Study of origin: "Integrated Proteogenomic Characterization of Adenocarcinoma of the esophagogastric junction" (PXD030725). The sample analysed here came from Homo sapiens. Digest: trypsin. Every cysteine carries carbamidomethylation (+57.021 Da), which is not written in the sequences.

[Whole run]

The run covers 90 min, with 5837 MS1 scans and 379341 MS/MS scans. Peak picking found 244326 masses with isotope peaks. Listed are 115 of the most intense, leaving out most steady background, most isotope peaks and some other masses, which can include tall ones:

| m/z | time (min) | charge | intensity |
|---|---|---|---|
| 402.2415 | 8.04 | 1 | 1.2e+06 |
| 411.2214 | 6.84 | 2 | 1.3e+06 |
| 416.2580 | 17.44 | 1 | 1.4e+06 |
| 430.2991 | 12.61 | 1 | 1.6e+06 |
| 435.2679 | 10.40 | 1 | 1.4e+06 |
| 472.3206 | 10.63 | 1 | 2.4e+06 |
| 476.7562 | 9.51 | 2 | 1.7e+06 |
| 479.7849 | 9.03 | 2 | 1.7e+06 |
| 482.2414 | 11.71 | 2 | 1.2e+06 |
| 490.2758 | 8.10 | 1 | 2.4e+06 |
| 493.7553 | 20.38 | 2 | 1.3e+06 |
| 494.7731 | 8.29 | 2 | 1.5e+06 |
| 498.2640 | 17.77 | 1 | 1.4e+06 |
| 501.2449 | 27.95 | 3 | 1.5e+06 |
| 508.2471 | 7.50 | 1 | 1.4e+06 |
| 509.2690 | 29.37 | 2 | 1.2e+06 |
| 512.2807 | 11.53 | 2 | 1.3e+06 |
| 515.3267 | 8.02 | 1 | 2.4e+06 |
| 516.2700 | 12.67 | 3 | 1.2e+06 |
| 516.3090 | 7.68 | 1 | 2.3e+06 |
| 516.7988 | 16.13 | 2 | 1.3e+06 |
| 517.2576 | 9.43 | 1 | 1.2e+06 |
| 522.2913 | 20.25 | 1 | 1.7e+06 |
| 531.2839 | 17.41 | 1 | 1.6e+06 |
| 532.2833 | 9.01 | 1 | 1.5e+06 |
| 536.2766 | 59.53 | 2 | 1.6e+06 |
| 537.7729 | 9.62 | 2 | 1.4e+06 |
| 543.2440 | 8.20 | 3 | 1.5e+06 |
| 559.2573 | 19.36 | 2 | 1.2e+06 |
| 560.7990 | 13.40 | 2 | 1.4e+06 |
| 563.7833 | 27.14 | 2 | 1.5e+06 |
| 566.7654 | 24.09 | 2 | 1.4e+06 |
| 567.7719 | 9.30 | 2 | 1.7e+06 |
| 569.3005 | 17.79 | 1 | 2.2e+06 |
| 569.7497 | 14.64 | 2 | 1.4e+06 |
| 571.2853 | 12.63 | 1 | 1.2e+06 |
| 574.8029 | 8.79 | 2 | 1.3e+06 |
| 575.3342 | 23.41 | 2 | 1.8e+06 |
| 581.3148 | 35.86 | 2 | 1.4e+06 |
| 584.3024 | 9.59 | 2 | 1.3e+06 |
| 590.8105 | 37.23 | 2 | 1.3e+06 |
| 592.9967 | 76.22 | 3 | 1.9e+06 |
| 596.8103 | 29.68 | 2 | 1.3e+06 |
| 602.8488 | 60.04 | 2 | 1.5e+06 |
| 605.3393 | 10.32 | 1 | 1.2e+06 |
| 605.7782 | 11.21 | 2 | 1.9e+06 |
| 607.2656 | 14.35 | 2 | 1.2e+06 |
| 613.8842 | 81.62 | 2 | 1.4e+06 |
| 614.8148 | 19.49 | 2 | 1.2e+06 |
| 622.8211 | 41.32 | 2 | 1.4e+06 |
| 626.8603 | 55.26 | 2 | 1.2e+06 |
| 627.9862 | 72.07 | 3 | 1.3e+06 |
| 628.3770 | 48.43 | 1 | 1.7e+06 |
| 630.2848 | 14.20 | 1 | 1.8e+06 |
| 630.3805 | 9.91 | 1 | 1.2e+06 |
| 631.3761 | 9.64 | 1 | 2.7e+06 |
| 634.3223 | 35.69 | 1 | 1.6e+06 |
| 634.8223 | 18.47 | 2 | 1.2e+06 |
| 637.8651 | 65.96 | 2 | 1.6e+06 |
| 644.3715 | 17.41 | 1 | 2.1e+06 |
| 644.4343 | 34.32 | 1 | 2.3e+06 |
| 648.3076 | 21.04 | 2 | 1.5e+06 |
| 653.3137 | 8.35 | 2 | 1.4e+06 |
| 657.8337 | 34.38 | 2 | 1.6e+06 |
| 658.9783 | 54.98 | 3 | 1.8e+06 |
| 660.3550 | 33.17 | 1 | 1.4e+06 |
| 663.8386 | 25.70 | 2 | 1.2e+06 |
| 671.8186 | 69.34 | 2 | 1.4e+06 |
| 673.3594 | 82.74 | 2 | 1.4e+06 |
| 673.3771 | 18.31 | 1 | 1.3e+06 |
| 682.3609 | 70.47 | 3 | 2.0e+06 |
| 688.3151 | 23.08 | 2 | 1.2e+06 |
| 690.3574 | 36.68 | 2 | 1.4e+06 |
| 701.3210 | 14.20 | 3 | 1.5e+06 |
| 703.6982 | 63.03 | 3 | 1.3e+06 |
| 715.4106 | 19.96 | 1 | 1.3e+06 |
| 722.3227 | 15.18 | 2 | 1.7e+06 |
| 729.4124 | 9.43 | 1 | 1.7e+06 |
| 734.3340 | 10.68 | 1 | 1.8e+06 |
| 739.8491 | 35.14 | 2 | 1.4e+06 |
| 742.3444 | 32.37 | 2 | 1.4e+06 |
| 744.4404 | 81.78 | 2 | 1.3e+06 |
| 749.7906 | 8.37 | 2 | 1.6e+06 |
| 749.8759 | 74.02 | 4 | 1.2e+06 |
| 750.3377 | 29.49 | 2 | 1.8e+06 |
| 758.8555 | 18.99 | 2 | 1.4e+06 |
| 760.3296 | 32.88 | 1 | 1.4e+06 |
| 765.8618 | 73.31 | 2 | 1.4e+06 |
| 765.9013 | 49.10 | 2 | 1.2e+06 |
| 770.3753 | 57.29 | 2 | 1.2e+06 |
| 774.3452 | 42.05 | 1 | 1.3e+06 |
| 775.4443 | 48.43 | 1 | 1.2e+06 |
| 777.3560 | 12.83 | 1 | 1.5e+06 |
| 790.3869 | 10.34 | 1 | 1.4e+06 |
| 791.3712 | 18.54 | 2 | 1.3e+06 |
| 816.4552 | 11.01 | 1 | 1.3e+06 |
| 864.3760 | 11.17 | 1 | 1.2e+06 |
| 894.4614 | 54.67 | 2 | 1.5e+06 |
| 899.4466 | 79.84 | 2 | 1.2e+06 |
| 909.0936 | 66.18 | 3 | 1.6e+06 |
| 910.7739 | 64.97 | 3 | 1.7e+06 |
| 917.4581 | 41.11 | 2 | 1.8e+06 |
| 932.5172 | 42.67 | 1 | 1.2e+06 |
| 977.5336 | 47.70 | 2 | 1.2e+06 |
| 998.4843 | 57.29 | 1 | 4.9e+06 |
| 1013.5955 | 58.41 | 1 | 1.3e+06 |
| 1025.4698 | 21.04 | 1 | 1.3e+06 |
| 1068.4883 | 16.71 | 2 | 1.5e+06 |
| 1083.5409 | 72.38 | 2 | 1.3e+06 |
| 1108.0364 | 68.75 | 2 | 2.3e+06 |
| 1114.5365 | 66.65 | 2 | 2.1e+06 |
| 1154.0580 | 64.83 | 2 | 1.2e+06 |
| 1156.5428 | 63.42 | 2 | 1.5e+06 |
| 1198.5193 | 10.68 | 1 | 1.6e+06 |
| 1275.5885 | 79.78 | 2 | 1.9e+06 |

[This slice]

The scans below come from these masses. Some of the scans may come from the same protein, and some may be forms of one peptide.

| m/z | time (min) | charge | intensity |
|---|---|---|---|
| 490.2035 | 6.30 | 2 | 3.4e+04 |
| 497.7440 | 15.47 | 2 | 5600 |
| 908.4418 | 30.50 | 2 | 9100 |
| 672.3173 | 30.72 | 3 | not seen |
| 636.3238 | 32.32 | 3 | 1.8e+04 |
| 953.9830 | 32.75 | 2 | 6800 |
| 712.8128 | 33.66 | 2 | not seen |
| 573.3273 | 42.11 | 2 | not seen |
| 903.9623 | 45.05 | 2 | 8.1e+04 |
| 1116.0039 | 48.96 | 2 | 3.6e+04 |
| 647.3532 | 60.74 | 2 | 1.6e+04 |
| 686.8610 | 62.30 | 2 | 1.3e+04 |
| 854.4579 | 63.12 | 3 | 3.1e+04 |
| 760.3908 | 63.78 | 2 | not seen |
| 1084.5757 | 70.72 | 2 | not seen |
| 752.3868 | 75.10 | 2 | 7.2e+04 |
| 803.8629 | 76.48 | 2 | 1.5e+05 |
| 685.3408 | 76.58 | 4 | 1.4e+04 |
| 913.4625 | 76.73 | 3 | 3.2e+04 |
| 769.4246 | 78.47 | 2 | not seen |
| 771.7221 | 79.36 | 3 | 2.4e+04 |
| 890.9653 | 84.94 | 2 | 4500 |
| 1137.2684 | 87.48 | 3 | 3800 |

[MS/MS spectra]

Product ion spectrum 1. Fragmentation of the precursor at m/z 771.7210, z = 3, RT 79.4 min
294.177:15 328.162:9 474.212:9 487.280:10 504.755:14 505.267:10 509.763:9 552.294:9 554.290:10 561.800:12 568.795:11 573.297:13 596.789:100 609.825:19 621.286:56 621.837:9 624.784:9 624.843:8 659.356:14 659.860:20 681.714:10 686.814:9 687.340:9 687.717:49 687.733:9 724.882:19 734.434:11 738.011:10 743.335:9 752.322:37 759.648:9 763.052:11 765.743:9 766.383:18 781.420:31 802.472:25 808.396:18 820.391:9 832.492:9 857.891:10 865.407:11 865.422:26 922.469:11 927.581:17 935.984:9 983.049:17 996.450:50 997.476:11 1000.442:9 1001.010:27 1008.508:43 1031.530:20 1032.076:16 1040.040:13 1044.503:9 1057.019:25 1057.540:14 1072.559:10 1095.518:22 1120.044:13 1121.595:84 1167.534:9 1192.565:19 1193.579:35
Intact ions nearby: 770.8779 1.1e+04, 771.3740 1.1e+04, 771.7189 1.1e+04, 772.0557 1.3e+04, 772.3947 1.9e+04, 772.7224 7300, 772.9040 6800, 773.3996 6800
Peaks accounted for: 294.177 is y2 +FK, 621.286 is y5 +PDD, 752.322 is y6 +M, 865.407 is y7 +L, 996.450 is y8 +M, 1095.518 is y9 +V, 1192.565 is y10 +P, 596.789 is y10(2+), 1057.019 is y18(2+), 1008.508 is b9, 504.755 is b9(2+), 1121.595 is b10 +I, 609.825 is b11(2+) +P, 659.356 is b12(2+) +V, 724.882 is b13(2+) +M, 781.420 is b14(2+) +L, 552.294 is b10-H2O(2+), 659.860 is b12(2+)+i
Top hit: SINELSHVQIPVMLMPDDFK, 90%

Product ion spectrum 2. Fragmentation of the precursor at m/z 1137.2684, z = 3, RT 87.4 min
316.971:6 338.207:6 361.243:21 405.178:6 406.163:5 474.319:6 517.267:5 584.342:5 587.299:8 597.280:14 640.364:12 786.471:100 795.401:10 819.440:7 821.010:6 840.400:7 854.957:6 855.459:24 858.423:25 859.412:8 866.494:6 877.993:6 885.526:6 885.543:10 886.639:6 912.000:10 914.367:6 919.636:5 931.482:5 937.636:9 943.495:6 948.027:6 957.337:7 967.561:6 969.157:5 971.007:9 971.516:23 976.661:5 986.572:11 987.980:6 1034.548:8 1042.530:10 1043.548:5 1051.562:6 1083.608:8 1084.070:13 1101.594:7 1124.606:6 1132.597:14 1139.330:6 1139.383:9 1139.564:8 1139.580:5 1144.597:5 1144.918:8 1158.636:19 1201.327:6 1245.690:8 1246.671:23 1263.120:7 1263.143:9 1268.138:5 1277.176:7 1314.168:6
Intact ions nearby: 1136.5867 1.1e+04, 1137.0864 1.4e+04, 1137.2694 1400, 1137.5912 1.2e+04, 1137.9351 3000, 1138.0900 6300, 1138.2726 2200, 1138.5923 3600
Peaks accounted for: 361.243 is y3 +LTK, 474.319 is y4 +I, 786.471 is y7 +PQS, 885.543 is y8 +V, 986.572 is y9 +T, 1101.594 is y10 +D, 1158.636 is y11 +G, 1245.690 is y12 +S, 971.007 is y19(2+), 587.299 is b6, 858.423 is b9 +N[Deamidated]GV, 971.516 is b10 +L, 1042.530 is b11 +A, 1083.608 is y10-H2O, 1132.597 is y22-NH3(2+), 840.400 is b9-H2O, 640.364 is internal PQSILT
Top hit: EATTLAN[Deamidated]GVLASLNLPAAIEDVSGDTVPQSILTK, 85%

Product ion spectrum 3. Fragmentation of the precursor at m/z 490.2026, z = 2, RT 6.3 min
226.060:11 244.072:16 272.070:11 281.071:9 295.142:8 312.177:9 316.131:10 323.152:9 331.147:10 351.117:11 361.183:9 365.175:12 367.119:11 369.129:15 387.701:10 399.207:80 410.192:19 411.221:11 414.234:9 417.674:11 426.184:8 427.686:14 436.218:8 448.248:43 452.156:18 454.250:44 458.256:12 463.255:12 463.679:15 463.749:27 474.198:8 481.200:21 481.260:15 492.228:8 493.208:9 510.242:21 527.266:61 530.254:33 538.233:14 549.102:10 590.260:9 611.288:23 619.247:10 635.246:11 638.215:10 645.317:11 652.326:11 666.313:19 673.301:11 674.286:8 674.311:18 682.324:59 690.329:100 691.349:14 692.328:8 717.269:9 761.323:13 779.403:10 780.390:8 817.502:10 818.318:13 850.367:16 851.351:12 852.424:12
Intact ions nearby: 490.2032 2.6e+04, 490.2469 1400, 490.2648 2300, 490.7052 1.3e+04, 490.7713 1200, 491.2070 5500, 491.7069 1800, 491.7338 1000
Peaks accounted for: 312.177 is y2 +HR, 399.207 is y3 +S, 527.266 is y4 +Q, 690.329 is y5 +Y, 850.367 is y6 +C, 510.242 is y4-NH3, 673.301 is y5-NH3, 272.070 is b2-H2O, 481.200 is precursor-H2O(2+), 452.156 is internal CYQ
Top hit: ECYQSHR, 99%

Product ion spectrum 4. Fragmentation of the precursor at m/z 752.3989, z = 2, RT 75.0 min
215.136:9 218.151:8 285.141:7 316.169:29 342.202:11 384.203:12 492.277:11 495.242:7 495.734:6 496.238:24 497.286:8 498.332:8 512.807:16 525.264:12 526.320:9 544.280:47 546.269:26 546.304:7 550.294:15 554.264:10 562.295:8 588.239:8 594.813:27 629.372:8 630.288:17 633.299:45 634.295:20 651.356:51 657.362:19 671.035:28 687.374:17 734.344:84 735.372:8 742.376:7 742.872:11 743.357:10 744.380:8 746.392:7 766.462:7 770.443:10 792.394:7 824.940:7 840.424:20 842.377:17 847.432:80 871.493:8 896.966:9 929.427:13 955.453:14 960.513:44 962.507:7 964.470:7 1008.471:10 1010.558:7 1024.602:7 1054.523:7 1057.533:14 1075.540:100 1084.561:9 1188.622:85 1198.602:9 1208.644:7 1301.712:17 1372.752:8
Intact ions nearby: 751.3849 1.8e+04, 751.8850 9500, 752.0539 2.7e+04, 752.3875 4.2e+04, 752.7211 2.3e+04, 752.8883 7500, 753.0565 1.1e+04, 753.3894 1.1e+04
Peaks accounted for: 218.151 is y2 +AK, 496.238 is y4 +YD, 633.299 is y5 +H, 734.344 is y6 +T, 847.432 is y7 +L, 960.513 is y8 +I, 1075.540 is y9 +D, 1188.622 is y10 +I, 594.813 is y10(2+), 1301.712 is y11 +I, 651.356 is y11(2+), 1372.752 is y12 +A, 316.169 is b3 +MAI, 544.280 is b5 +ID, 657.362 is b6 +I, 770.443 is b7 +L, 871.493 is b8 +T, 1057.533 is y9-H2O, 629.372 is a6, 342.202 is internal IID
Top hit: MAIIDILTHYDAK, 99%

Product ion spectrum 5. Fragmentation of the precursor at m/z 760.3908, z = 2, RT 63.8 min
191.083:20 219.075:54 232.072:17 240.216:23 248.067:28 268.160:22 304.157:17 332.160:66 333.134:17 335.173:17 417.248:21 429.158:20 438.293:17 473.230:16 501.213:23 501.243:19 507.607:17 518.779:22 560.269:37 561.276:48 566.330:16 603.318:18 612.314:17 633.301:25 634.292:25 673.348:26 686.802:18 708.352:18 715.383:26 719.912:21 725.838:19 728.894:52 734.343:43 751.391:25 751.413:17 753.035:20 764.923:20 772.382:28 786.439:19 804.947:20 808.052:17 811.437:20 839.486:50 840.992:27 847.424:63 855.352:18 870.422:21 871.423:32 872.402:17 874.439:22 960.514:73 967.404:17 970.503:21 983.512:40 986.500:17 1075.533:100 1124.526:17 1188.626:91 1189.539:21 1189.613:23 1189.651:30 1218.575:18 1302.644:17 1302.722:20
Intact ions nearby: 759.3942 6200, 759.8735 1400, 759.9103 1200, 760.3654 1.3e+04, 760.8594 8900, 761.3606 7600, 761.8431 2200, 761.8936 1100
Compared with scan 4, the neutral mass is about 15.98 Da heavier. The peaks in common include scan 4's y5, y6, y7, y8, y9 and y10. Moved by the same mass: scan 4's b3 to 332.160, b5 to 560.269, b6 to 673.348, b7 to 786.439.
Peaks accounted for: 633.301 is y5, 734.343 is y6 +T, 847.424 is y7 +L, 960.514 is y8 +I, 1075.533 is y9 +D, 1188.626 is y10 +I, 219.075 is b2 +M[Oxidation]A, 332.160 is b3 +I, 560.269 is b5 +ID, 673.348 is b6 +I, 786.439 is b7 +L, 1302.644 is b11, 191.083 is a2, 751.391 is precursor-H2O(2+)
Top hit: M[Oxidation]AIIDILTHYDAK, 99%

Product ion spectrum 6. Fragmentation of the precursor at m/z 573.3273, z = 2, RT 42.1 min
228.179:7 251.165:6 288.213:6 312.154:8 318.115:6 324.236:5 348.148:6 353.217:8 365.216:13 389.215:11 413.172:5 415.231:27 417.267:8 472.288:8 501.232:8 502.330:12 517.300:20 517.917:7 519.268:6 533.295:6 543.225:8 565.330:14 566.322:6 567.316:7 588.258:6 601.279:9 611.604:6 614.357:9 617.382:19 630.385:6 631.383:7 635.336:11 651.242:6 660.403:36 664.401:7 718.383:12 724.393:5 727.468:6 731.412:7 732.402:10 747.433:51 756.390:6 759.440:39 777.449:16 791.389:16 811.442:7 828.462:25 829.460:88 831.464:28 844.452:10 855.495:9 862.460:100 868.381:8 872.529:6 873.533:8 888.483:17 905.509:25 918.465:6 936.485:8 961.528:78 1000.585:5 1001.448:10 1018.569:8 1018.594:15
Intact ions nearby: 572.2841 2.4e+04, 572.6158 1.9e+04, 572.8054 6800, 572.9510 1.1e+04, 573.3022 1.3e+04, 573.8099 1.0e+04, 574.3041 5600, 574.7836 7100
Peaks accounted for: 502.330 is y4, 660.403 is y6 +GT, 747.433 is y7 +S, 862.460 is y8 +D, 961.528 is y9 +V, 365.216 is y7-H2O(2+), 844.452 is y8-H2O
Top hit: AIVDSGTTLLR, 99%
Looks chimeric with: KLQFLELQK, 2+, precursor 573.84. Ions: 517.300 is y4, 759.440 is b6, 777.449 is y6, 905.509 is y7, 1000.585 is b8, 1018.594 is y8

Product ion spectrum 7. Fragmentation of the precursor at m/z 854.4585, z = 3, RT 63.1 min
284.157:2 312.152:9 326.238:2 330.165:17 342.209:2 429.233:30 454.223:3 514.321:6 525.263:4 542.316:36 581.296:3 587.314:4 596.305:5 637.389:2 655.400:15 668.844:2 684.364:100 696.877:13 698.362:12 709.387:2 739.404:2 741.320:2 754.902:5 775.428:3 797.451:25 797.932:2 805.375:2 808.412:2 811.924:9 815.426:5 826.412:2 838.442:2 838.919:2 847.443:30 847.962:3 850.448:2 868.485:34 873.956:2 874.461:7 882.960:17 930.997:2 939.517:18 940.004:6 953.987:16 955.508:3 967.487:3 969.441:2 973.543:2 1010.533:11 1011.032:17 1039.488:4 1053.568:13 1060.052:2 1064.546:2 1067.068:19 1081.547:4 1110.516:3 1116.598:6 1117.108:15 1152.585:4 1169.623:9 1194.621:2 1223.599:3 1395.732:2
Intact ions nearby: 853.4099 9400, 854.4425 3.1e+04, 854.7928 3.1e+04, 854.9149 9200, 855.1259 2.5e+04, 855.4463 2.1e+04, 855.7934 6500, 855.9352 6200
Peaks accounted for: 587.314 is y6, 684.364 is y7 +P, 797.451 is y8 +I, 868.485 is y9 +A, 939.517 is y10 +A, 1053.568 is y11 +N, 696.877 is y14(2+) +PEL, 953.987 is y18(2+), 1010.533 is y19(2+) +L, 1116.598 is y21(2+) +VL, 330.165 is b3 +DTI, 429.233 is b4 +V, 542.316 is b5 +L, 655.400 is b6 +L, 815.426 is b7 +C, 1169.623 is b10 +KPE, 698.362 is b12(2+) +PE, 754.902 is b13(2+) +L, 811.924 is b14(2+) +N, 847.443 is b15(2+) +A, 882.960 is b16(2+) +A, 1067.068 is b20(2+), 312.152 is b3-H2O, 637.389 is b6-H2O, 1152.585 is b10-NH3, 838.442 is b15-H2O(2+), 838.919 is b15-NH3(2+), 930.997 is b17-NH3(2+), 514.321 is a5, 525.263 is internal PELNA, 596.305 is internal PELNAA, 1011.032 is y19(2+)+i
Top hit: DTIVLLCKPEPELNAAIPSANPAK, 99%

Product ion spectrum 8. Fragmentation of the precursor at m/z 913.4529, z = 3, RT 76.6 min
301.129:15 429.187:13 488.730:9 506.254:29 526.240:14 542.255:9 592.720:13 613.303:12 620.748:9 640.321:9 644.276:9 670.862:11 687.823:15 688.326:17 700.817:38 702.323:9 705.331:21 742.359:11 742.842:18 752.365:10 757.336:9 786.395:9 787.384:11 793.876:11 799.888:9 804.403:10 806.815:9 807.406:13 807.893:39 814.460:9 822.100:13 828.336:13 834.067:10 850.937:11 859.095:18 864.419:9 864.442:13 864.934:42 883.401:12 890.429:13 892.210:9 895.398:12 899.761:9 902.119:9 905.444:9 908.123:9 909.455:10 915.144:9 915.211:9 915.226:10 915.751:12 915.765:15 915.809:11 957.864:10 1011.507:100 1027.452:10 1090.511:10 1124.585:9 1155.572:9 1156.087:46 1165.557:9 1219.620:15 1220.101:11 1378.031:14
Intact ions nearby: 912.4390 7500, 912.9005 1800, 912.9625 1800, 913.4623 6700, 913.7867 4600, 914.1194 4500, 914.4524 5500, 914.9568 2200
Peaks accounted for: 526.240 is y4, 786.395 is y6 +FL, 1011.507 is y8 +PQ, 506.254 is y8(2+), 1124.585 is y9 +L, 1155.572 is y19(2+), 1219.620 is y20(2+) +Q, 859.095 is y21(3+) +H, 301.129 is b2 +YH, 429.187 is b3 +Q, 705.331 is b5 +YI, 804.403 is b6 +V, 644.276 is b10(2+), 700.817 is b11(2+) +I, 807.893 is b13(2+) +TL, 864.442 is b14(2+) +L, 787.384 is b6-NH3, 742.842 is b12-NH3(2+)
Top hit: YHQYIVECHGITLLPQFLGMYR, 90%

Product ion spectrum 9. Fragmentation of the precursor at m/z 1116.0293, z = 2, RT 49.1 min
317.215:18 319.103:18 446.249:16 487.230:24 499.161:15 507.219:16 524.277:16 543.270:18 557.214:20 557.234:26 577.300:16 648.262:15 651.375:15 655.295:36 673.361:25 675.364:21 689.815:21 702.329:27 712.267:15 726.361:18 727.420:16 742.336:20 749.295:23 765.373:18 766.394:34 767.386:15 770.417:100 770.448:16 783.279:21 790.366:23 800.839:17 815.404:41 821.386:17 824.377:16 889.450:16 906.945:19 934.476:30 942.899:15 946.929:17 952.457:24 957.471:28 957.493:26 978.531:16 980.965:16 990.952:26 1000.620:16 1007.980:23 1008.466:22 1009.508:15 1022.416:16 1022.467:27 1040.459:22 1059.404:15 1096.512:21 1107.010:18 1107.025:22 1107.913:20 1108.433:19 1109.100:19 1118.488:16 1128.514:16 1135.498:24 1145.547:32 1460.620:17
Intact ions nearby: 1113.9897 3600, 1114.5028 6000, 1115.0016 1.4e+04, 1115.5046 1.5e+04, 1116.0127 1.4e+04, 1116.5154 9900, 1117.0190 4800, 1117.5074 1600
Peaks accounted for: 317.215 is y3 +GLK, 790.366 is y7, 1145.547 is y10 +QNL, 765.373 is y14(2+), 487.230 is b5, 702.329 is b7 +SQ, 815.404 is b8 +I, 957.493 is b10 +AA, 543.270 is y5-H2O, 1128.514 is y10-NH3, 1107.025 is precursor-H2O(2+)
Top hit: CAALASQIAAEQNLDNDEGLK, 55%

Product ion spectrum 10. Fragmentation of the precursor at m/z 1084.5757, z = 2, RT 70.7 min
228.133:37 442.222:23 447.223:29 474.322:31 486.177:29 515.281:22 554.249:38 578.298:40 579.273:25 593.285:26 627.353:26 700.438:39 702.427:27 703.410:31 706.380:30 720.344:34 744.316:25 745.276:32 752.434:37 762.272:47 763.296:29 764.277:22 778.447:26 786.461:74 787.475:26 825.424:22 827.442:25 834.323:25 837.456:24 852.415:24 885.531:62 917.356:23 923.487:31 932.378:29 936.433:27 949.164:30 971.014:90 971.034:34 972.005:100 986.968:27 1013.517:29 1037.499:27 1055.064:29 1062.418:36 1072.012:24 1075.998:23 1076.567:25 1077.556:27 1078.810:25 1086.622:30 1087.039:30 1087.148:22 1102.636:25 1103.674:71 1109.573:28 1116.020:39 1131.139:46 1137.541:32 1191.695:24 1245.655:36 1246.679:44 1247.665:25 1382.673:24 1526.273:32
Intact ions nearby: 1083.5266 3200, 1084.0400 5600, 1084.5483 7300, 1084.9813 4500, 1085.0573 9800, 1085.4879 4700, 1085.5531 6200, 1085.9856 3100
Relative to scan 2, the neutral mass is about 1241.65 Da lighter. Recurring here: that scan's y4, y7, y8 and y19(2+).
Peaks accounted for: 474.322 is y4, 786.461 is y7 +PQS, 885.531 is y8 +V, 1245.655 is y12, 971.014 is y19(2+), 228.133 is b2 +NL, 923.487 is b9, 1382.673 is b14
Top hit: NLPAAIEDVSGDTVPQSILTK, 60%

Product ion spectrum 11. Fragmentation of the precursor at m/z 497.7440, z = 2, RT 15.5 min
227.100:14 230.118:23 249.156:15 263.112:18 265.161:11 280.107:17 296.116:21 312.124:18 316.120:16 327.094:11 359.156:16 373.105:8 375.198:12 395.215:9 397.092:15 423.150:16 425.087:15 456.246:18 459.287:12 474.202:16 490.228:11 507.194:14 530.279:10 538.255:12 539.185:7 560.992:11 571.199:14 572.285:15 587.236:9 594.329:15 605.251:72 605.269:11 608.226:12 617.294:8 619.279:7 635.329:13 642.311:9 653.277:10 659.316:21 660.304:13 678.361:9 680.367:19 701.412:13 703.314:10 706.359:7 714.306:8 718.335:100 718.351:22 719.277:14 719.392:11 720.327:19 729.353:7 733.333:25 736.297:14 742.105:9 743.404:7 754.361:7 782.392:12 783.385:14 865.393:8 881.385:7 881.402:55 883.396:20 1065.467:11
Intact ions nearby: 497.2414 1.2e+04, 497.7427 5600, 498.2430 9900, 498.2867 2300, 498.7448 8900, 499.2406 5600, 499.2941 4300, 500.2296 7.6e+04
Peaks accounted for: 375.198 is y3 +NNK, 490.228 is y4 +D, 605.251 is y5 +D, 718.335 is y6 +I, 881.402 is y7 +Y, 587.236 is y5-H2O, 249.156 is a2
Top hit: IYIDDNNK, 99%

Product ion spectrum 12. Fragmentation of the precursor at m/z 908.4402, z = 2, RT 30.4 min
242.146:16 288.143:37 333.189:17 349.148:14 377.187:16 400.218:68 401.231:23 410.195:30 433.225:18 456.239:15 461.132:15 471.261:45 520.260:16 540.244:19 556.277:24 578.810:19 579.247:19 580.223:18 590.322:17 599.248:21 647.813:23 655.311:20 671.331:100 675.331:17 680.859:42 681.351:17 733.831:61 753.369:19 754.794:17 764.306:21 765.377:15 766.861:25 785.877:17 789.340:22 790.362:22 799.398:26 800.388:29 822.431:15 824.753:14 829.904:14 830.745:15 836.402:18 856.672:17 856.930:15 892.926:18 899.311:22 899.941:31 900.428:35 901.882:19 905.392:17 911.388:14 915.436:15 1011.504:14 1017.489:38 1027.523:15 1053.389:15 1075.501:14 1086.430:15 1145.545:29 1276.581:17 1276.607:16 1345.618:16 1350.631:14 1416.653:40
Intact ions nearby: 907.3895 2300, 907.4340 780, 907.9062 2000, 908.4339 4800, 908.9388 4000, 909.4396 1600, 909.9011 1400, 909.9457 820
Peaks accounted for: 675.331 is y6, 790.362 is y7 +D, 1017.489 is y9 +NL, 1145.545 is y10 +Q, 1345.618 is y12 +AE, 1416.653 is y13 +A, 765.377 is y14(2+) +I, 400.218 is b4, 471.261 is b5 +A, 671.331 is b7 +AE, 799.398 is b8 +Q, 899.941 is precursor-NH3(2+)
Top hit: ASQIAAEQNLDNDEGLK, 70%

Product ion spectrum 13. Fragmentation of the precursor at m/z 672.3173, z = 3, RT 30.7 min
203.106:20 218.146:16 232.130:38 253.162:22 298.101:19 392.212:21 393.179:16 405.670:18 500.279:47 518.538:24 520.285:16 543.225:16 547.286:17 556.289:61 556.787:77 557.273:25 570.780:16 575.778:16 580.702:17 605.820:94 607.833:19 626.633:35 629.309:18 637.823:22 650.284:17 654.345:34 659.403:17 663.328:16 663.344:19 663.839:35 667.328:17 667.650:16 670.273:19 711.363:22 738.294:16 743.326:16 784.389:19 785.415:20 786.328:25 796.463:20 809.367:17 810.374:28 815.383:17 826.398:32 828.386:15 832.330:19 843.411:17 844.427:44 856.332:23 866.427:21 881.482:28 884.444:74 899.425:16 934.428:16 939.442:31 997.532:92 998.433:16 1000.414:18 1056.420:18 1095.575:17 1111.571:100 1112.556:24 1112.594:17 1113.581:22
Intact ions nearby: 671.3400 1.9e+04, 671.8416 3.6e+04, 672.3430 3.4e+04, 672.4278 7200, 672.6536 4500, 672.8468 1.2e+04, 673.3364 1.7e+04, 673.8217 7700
Peaks accounted for: 218.146 is y2 +AK, 659.403 is y6, 796.463 is y7 +H, 637.823 is y11(2+), 939.442 is y16(2+), 626.633 is y16(3+), 298.101 is b2 +HC, 670.273 is b5 +IMQ, 856.332 is b7 +AN[Deamidated], 1056.420 is b9 +AE, 786.328 is b13(2+), 629.309 is y11-NH3(2+)
Top hit: HCIMQAN[Deamidated]AEYHQSILAK, 75%

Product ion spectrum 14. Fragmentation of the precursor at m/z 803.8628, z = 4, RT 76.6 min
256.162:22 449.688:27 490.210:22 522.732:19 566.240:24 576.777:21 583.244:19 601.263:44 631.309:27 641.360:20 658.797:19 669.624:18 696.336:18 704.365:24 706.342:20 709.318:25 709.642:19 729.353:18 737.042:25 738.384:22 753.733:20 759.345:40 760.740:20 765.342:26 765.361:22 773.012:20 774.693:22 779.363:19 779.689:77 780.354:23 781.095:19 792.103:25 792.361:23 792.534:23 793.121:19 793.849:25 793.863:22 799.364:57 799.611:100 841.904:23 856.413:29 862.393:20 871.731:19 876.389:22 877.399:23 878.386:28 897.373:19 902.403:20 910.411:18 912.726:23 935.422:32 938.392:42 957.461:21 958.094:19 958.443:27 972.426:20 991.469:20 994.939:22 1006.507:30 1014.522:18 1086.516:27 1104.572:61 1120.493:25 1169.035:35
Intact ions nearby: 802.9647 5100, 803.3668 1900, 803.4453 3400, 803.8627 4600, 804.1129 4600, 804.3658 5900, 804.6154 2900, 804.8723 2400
Peaks accounted for: none
Top hit: no reliable match

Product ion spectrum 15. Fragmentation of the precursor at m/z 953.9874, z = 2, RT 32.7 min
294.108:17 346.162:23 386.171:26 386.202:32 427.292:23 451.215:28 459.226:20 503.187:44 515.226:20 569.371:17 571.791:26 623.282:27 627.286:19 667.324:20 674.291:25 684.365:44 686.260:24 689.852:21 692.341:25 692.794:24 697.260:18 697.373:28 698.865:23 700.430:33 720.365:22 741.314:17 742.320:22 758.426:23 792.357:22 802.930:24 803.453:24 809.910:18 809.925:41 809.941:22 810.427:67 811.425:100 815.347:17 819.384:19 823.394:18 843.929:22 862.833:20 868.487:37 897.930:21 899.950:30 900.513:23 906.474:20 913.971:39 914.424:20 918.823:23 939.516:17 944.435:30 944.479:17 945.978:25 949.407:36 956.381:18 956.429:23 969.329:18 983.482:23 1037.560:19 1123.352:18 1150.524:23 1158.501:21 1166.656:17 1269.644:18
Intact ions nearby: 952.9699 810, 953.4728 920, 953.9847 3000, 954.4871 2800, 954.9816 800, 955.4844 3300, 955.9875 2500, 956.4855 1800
Relative to scan 7, the neutral mass is about 654.39 Da lighter. Recurring here: that scan's y7, y9 and y10. Shifted by that mass: scan 7's b10 to 515.226 (b4 here).
Peaks accounted for: 684.365 is y7, 868.487 is y9 +AI, 939.516 is y10 +A, 1166.656 is y12 +LN, 809.925 is y16(2+), 515.226 is b4, 741.314 is b6 +PE, 810.427 is y16(2+)+i
Top hit: CKPEPELNAAIPSANPAK, 60%

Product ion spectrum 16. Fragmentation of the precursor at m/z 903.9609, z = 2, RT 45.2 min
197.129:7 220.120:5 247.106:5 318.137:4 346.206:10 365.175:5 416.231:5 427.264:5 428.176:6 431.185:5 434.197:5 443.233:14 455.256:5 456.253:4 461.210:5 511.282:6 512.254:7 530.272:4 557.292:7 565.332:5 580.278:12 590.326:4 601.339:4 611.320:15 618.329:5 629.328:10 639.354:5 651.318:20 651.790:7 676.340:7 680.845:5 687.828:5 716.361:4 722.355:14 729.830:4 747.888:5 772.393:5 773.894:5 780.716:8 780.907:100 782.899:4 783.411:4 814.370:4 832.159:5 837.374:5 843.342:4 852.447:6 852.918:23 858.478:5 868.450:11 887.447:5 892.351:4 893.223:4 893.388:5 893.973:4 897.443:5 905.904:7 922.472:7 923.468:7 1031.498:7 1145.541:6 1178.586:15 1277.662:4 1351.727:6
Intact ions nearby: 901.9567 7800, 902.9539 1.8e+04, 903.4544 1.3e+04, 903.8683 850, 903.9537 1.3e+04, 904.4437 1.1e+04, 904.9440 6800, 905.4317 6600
Peaks accounted for: 580.278 is y4, 651.318 is y5 +A, 722.355 is y6 +A, 922.472 is y8 +SL, 1178.586 is y10 +QQ, 1277.662 is y11 +V, 780.907 is y14(2+) +PVS, 443.233 is b4, 530.272 is b5 +S, 629.328 is b6 +V, 772.393 is y14-NH3(2+), 512.254 is b5-H2O, 565.332 is b6-CH4SO, 611.320 is b6-H2O, 601.339 is a6, 197.129 is internal VP, 511.282 is internal PVSVQ, 923.468 is y8+i
Top hit: M[Oxidation]VPVSVQQSLAAYNQR, 99%

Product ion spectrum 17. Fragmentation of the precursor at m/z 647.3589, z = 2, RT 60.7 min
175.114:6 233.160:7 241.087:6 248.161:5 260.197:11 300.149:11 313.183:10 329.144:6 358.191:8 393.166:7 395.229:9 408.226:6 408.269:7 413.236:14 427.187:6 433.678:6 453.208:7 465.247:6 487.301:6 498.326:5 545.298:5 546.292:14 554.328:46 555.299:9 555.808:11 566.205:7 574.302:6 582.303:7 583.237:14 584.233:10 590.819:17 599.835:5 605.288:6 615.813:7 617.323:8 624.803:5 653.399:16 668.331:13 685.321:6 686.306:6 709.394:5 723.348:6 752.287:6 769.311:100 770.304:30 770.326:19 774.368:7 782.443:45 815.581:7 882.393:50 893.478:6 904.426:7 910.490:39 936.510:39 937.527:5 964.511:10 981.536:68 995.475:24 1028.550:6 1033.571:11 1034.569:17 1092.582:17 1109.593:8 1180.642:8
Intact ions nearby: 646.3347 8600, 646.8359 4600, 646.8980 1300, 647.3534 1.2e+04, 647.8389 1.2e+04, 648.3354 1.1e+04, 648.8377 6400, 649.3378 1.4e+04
Peaks accounted for: 260.197 is y2 +LK, 554.328 is y4 +FF, 653.399 is y5 +V, 782.443 is y6 +E, 910.490 is y7 +Q, 981.536 is y8 +A, 1109.593 is y9 +Q, 555.299 is y9(2+), 1180.642 is y10 +A, 590.819 is y10(2+), 313.183 is b3 +LAQ, 893.478 is y7-NH3, 964.511 is y8-NH3, 1092.582 is y9-NH3, 546.292 is y9-H2O(2+), 582.303 is y10-NH3(2+), 329.144 is internal AQE, 408.226 is internal FFL
Top hit: LAQAQEVFFLK, 99%

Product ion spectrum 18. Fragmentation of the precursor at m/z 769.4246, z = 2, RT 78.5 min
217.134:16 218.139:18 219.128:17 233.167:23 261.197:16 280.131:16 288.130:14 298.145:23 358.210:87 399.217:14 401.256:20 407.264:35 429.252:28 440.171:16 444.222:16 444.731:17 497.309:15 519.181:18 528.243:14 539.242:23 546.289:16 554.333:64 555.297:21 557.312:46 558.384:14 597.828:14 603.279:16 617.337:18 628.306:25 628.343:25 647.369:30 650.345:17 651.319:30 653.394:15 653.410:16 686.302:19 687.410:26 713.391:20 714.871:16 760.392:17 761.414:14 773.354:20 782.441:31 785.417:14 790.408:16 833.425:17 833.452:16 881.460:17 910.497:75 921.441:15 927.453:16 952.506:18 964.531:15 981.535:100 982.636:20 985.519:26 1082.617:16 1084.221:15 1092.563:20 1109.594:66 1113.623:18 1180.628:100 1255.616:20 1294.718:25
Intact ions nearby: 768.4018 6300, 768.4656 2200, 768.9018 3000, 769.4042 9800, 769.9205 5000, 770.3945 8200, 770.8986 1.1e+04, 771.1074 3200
Against scan 17, this peptide measures about 244.13 Da heavier. The peaks in common include that scan's y4, y5, y6, y7, y8, y9, y9(2+) and y10. Shifted by that mass: scan 17's b3 to 557.312 (b5 here).
Peaks accounted for: 407.264 is y3 +FLK, 554.333 is y4 +F, 653.410 is y5 +V, 782.441 is y6 +E, 910.497 is y7 +Q, 981.535 is y8 +A, 1109.594 is y9 +Q, 555.297 is y9(2+), 1180.628 is y10 +A, 647.369 is y11(2+) +L, 358.210 is b3 +IML, 429.252 is b4 +A, 557.312 is b5 +Q, 628.343 is b6 +A, 1092.563 is y9-NH3, 546.289 is y9-H2O(2+), 217.134 is a2, 401.256 is a4, 444.222 is internal MLAQ
Top hit: IMLAQAQEVFFLK, 99%

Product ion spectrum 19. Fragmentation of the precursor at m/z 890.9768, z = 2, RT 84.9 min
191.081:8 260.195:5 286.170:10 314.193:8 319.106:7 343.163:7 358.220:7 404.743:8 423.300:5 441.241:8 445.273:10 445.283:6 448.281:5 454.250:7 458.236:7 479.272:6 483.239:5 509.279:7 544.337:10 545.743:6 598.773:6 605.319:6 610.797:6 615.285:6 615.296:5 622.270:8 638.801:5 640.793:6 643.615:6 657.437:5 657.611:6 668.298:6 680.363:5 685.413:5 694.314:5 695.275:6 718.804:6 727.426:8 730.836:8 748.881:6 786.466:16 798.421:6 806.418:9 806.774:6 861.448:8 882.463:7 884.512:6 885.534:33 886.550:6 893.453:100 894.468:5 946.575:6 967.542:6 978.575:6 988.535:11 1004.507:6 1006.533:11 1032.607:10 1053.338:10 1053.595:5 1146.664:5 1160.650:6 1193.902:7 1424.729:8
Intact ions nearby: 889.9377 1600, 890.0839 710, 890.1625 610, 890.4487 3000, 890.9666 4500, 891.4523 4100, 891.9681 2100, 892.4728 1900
Peaks accounted for: 260.195 is y2 +LK, 445.273 is y4 +AN, 544.337 is y5 +V, 657.437 is y6 +L, 786.466 is y7 +E, 885.534 is y8 +V, 1032.607 is y9 +F, 1146.664 is y10 +N, 1424.729 is y12 +YD, 286.170 is b3 +LAT, 882.463 is precursor-NH3(2+)
Top hit: LATAYDNFVELVANLK, 99%

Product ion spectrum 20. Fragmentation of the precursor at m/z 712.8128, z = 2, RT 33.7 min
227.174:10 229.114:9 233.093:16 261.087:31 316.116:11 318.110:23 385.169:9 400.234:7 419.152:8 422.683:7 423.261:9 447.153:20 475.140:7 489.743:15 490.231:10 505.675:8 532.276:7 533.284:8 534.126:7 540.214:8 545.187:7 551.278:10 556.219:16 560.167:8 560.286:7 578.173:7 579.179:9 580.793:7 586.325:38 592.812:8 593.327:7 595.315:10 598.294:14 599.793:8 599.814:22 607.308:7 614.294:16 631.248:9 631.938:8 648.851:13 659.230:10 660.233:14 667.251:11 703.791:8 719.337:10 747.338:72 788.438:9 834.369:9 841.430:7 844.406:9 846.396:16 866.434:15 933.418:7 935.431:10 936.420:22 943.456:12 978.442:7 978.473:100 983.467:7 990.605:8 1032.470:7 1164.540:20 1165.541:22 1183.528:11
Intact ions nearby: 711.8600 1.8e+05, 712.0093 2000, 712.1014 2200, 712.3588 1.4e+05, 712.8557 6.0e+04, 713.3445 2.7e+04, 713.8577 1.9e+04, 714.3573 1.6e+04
Peaks accounted for: 423.261 is y3 +YLK, 978.473 is y8, 489.743 is y8(2+), 1164.540 is y10 +GE, 261.087 is b2 +ME, 318.110 is b3 +G, 447.153 is b4 +E, 233.093 is a2, 1165.541 is y10+i
Top hit: MEGEPEDDVYLK, 45%

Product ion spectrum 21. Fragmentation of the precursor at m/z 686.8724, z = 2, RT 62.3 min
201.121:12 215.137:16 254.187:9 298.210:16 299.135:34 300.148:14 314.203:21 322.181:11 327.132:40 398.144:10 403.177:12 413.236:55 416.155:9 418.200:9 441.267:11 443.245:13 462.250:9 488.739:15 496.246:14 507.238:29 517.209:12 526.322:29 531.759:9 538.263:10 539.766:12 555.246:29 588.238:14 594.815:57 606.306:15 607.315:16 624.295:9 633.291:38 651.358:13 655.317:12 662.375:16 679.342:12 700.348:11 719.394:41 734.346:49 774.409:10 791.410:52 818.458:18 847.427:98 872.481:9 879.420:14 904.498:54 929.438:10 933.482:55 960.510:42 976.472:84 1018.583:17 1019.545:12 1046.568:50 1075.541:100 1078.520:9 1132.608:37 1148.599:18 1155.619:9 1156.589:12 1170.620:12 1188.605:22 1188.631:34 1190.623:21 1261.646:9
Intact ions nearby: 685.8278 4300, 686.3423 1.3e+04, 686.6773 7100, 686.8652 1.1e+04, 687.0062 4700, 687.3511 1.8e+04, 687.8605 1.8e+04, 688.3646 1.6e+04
Compared with scan 4, the neutral mass is about 131.05 Da lighter. Shared peaks include scan 4's y5, y6, y7, y8, y9, y10, y10(2+) and y11(2+). Moved by the same mass: that scan's b5 to 413.236 (b4 here), b6 to 526.322 (b5 here).
Peaks accounted for: 496.246 is y4, 633.291 is y5 +H, 734.346 is y6 +T, 847.427 is y7 +L, 960.510 is y8 +I, 1075.541 is y9 +D, 1188.631 is y10 +I, 594.815 is y10(2+), 651.358 is y11(2+) +I, 298.210 is b3 +AII, 413.236 is b4 +D, 526.322 is b5 +I, 1155.619 is b10, 201.121 is y2-NH3, 1170.620 is y10-H2O, 416.155 is internal HYD
Top hit: AIIDILTHYDAK, 99%

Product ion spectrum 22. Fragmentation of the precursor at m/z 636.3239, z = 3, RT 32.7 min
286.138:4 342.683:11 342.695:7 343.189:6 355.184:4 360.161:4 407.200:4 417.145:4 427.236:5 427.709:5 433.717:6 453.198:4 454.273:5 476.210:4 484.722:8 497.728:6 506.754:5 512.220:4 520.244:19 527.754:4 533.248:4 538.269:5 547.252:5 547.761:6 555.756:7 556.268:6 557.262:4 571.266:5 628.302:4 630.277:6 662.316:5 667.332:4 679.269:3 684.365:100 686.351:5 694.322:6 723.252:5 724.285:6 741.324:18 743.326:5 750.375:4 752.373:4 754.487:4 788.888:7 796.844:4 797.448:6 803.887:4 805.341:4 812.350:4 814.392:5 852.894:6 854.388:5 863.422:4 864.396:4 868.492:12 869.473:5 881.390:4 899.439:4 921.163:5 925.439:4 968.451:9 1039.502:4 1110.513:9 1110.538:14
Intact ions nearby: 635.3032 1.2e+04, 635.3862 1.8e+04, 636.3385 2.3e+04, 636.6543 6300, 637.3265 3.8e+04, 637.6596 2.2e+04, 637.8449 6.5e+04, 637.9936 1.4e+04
Compared with scan 7, the neutral mass is about 654.40 Da lighter. Recurring here: that scan's y7, y8 and y9. Shifted by that mass, divided by the ion's charge: that scan's b13(2+) to 427.709 (b7(2+) here), b14(2+) to 484.722 (b8(2+) here), b15(2+) to 520.244 (b9(2+) here), b16(2+) to 555.756 (b10(2+) here).
Peaks accounted for: 684.365 is y7, 342.683 is y7(2+), 797.448 is y8 +I, 868.492 is y9 +A, 741.324 is b6, 427.709 is b7(2+) +L, 968.451 is b8 +N, 484.722 is b8(2+), 1039.502 is b9 +A, 520.244 is b9(2+), 1110.513 is b10 +A, 555.756 is b10(2+), 667.332 is y7-NH3, 724.285 is b6-NH3, 476.210 is b8-NH3(2+), 547.252 is b10-NH3(2+), 453.198 is internal PEPE
Top hit: CKPEPELNAAIPSANPAK, 85%

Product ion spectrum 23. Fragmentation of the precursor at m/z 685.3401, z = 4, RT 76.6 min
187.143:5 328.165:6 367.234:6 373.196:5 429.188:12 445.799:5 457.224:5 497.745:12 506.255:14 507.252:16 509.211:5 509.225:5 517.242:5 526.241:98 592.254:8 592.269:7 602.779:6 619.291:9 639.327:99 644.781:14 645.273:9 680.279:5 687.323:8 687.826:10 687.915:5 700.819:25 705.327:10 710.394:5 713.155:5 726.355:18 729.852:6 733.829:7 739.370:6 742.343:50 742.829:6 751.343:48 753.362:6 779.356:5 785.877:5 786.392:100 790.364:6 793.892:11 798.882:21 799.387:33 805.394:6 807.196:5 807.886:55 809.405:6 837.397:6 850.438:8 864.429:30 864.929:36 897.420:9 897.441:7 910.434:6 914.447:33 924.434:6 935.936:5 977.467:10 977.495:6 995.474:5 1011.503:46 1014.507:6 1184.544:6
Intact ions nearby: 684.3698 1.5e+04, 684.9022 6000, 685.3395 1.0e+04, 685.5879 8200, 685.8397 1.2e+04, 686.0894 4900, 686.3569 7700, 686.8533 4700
Same neutral mass as scan 8, in a different charge state and at about the same time. The peaks in common include scan 8's b5, b11(2+), b13(2+), b14(2+), y4, y6, y8 and y8(2+).
Peaks accounted for: 526.241 is y4, 639.327 is y5 +L, 786.392 is y6 +F, 914.447 is y7 +Q, 1011.503 is y8 +P, 506.255 is y8(2+), 429.188 is b3 +YHQ, 592.254 is b4 +Y, 705.327 is b5 +I, 700.819 is b11(2+), 751.343 is b12(2+) +T, 807.886 is b13(2+) +L, 864.429 is b14(2+) +L, 509.211 is y4-NH3, 897.420 is y7-NH3, 497.745 is y8-NH3(2+), 687.323 is b5-H2O, 742.343 is b12-H2O(2+), 742.829 is b12-NH3(2+), 798.882 is b13-H2O(2+), 799.387 is b13-H2O(2+)+i, 864.929 is b14(2+)+i
Top hit: YHQYIVECHGITLLPQFLGMYR, 99%

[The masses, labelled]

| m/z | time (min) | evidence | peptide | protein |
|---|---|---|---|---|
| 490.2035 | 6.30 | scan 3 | ECYQSHR | PDCD6IP |
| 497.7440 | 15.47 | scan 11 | IYIDDNNK | PIP4K2A |
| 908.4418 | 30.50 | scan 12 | ASQIAAEQNLDNDEGLK (uncertain) | PDCD6IP, if the peptide is right |
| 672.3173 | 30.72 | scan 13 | HCIMQAN[Deamidated]AEYHQSILAK (uncertain) | PDCD6IP, if the peptide is right |
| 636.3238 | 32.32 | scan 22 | CKPEPELNAAIPSANPAK | PDCD6IP |
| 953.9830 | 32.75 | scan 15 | CKPEPELNAAIPSANPAK (uncertain) | PDCD6IP, if the peptide is right |
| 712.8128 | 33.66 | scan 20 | MEGEPEDDVYLK (only a guess) | MRPL1, if the peptide is right |
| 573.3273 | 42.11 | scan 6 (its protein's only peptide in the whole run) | AIVDSGTTLLR | BACE2 (rests on one peptide) |
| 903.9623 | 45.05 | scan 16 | M[Oxidation]VPVSVQQSLAAYNQR | PDCD6IP |
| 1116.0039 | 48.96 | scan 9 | CAALASQIAAEQNLDNDEGLK (uncertain) | PDCD6IP, if the peptide is right |
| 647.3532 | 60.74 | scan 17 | LAQAQEVFFLK | PDCD6IP |
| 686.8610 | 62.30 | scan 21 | AIIDILTHYDAK | PIP4K2A |
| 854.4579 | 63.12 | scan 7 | DTIVLLCKPEPELNAAIPSANPAK | PDCD6IP |
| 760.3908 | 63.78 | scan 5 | M[Oxidation]AIIDILTHYDAK | PIP4K2A |
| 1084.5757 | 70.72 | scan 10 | NLPAAIEDVSGDTVPQSILTK (uncertain) | PDCD6IP, if the peptide is right |
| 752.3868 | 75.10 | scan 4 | MAIIDILTHYDAK | PIP4K2A |
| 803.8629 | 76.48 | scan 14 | unknown | - |
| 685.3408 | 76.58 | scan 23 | YHQYIVECHGITLLPQFLGMYR | PIP4K2A |
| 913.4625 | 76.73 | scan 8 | YHQYIVECHGITLLPQFLGMYR | PIP4K2A |
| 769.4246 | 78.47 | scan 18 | IMLAQAQEVFFLK | PDCD6IP |
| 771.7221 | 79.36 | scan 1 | SINELSHVQIPVMLMPDDFK | PIP4K2A |
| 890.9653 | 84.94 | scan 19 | LATAYDNFVELVANLK | PDCD6IP |
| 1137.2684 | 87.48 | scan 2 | EATTLAN[Deamidated]GVLASLNLPAAIEDVSGDTVPQSILTK | PDCD6IP |

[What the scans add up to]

- Scans 1, 4, 5, 8, 11, 21 and 23: 5 peptides of Phosphatidylinositol 5-phosphate 4-kinase type-2 alpha (PIP4K2A, P48426). These scans cover residues 48-67, 162-183, 245-252 and 355-367 of its 406 residues.
- Scans 2, 3, 7, 16, 17, 18, 19 and 22: 8 peptides of Programmed cell death 6-interacting protein (PDCD6IP, Q8WUM4). These scans cover residues 190-202, 358-373, 387-420, 511-541 and 656-671 of its 868 residues. Scans 9, 10, 12, 13 and 15 may belong here too.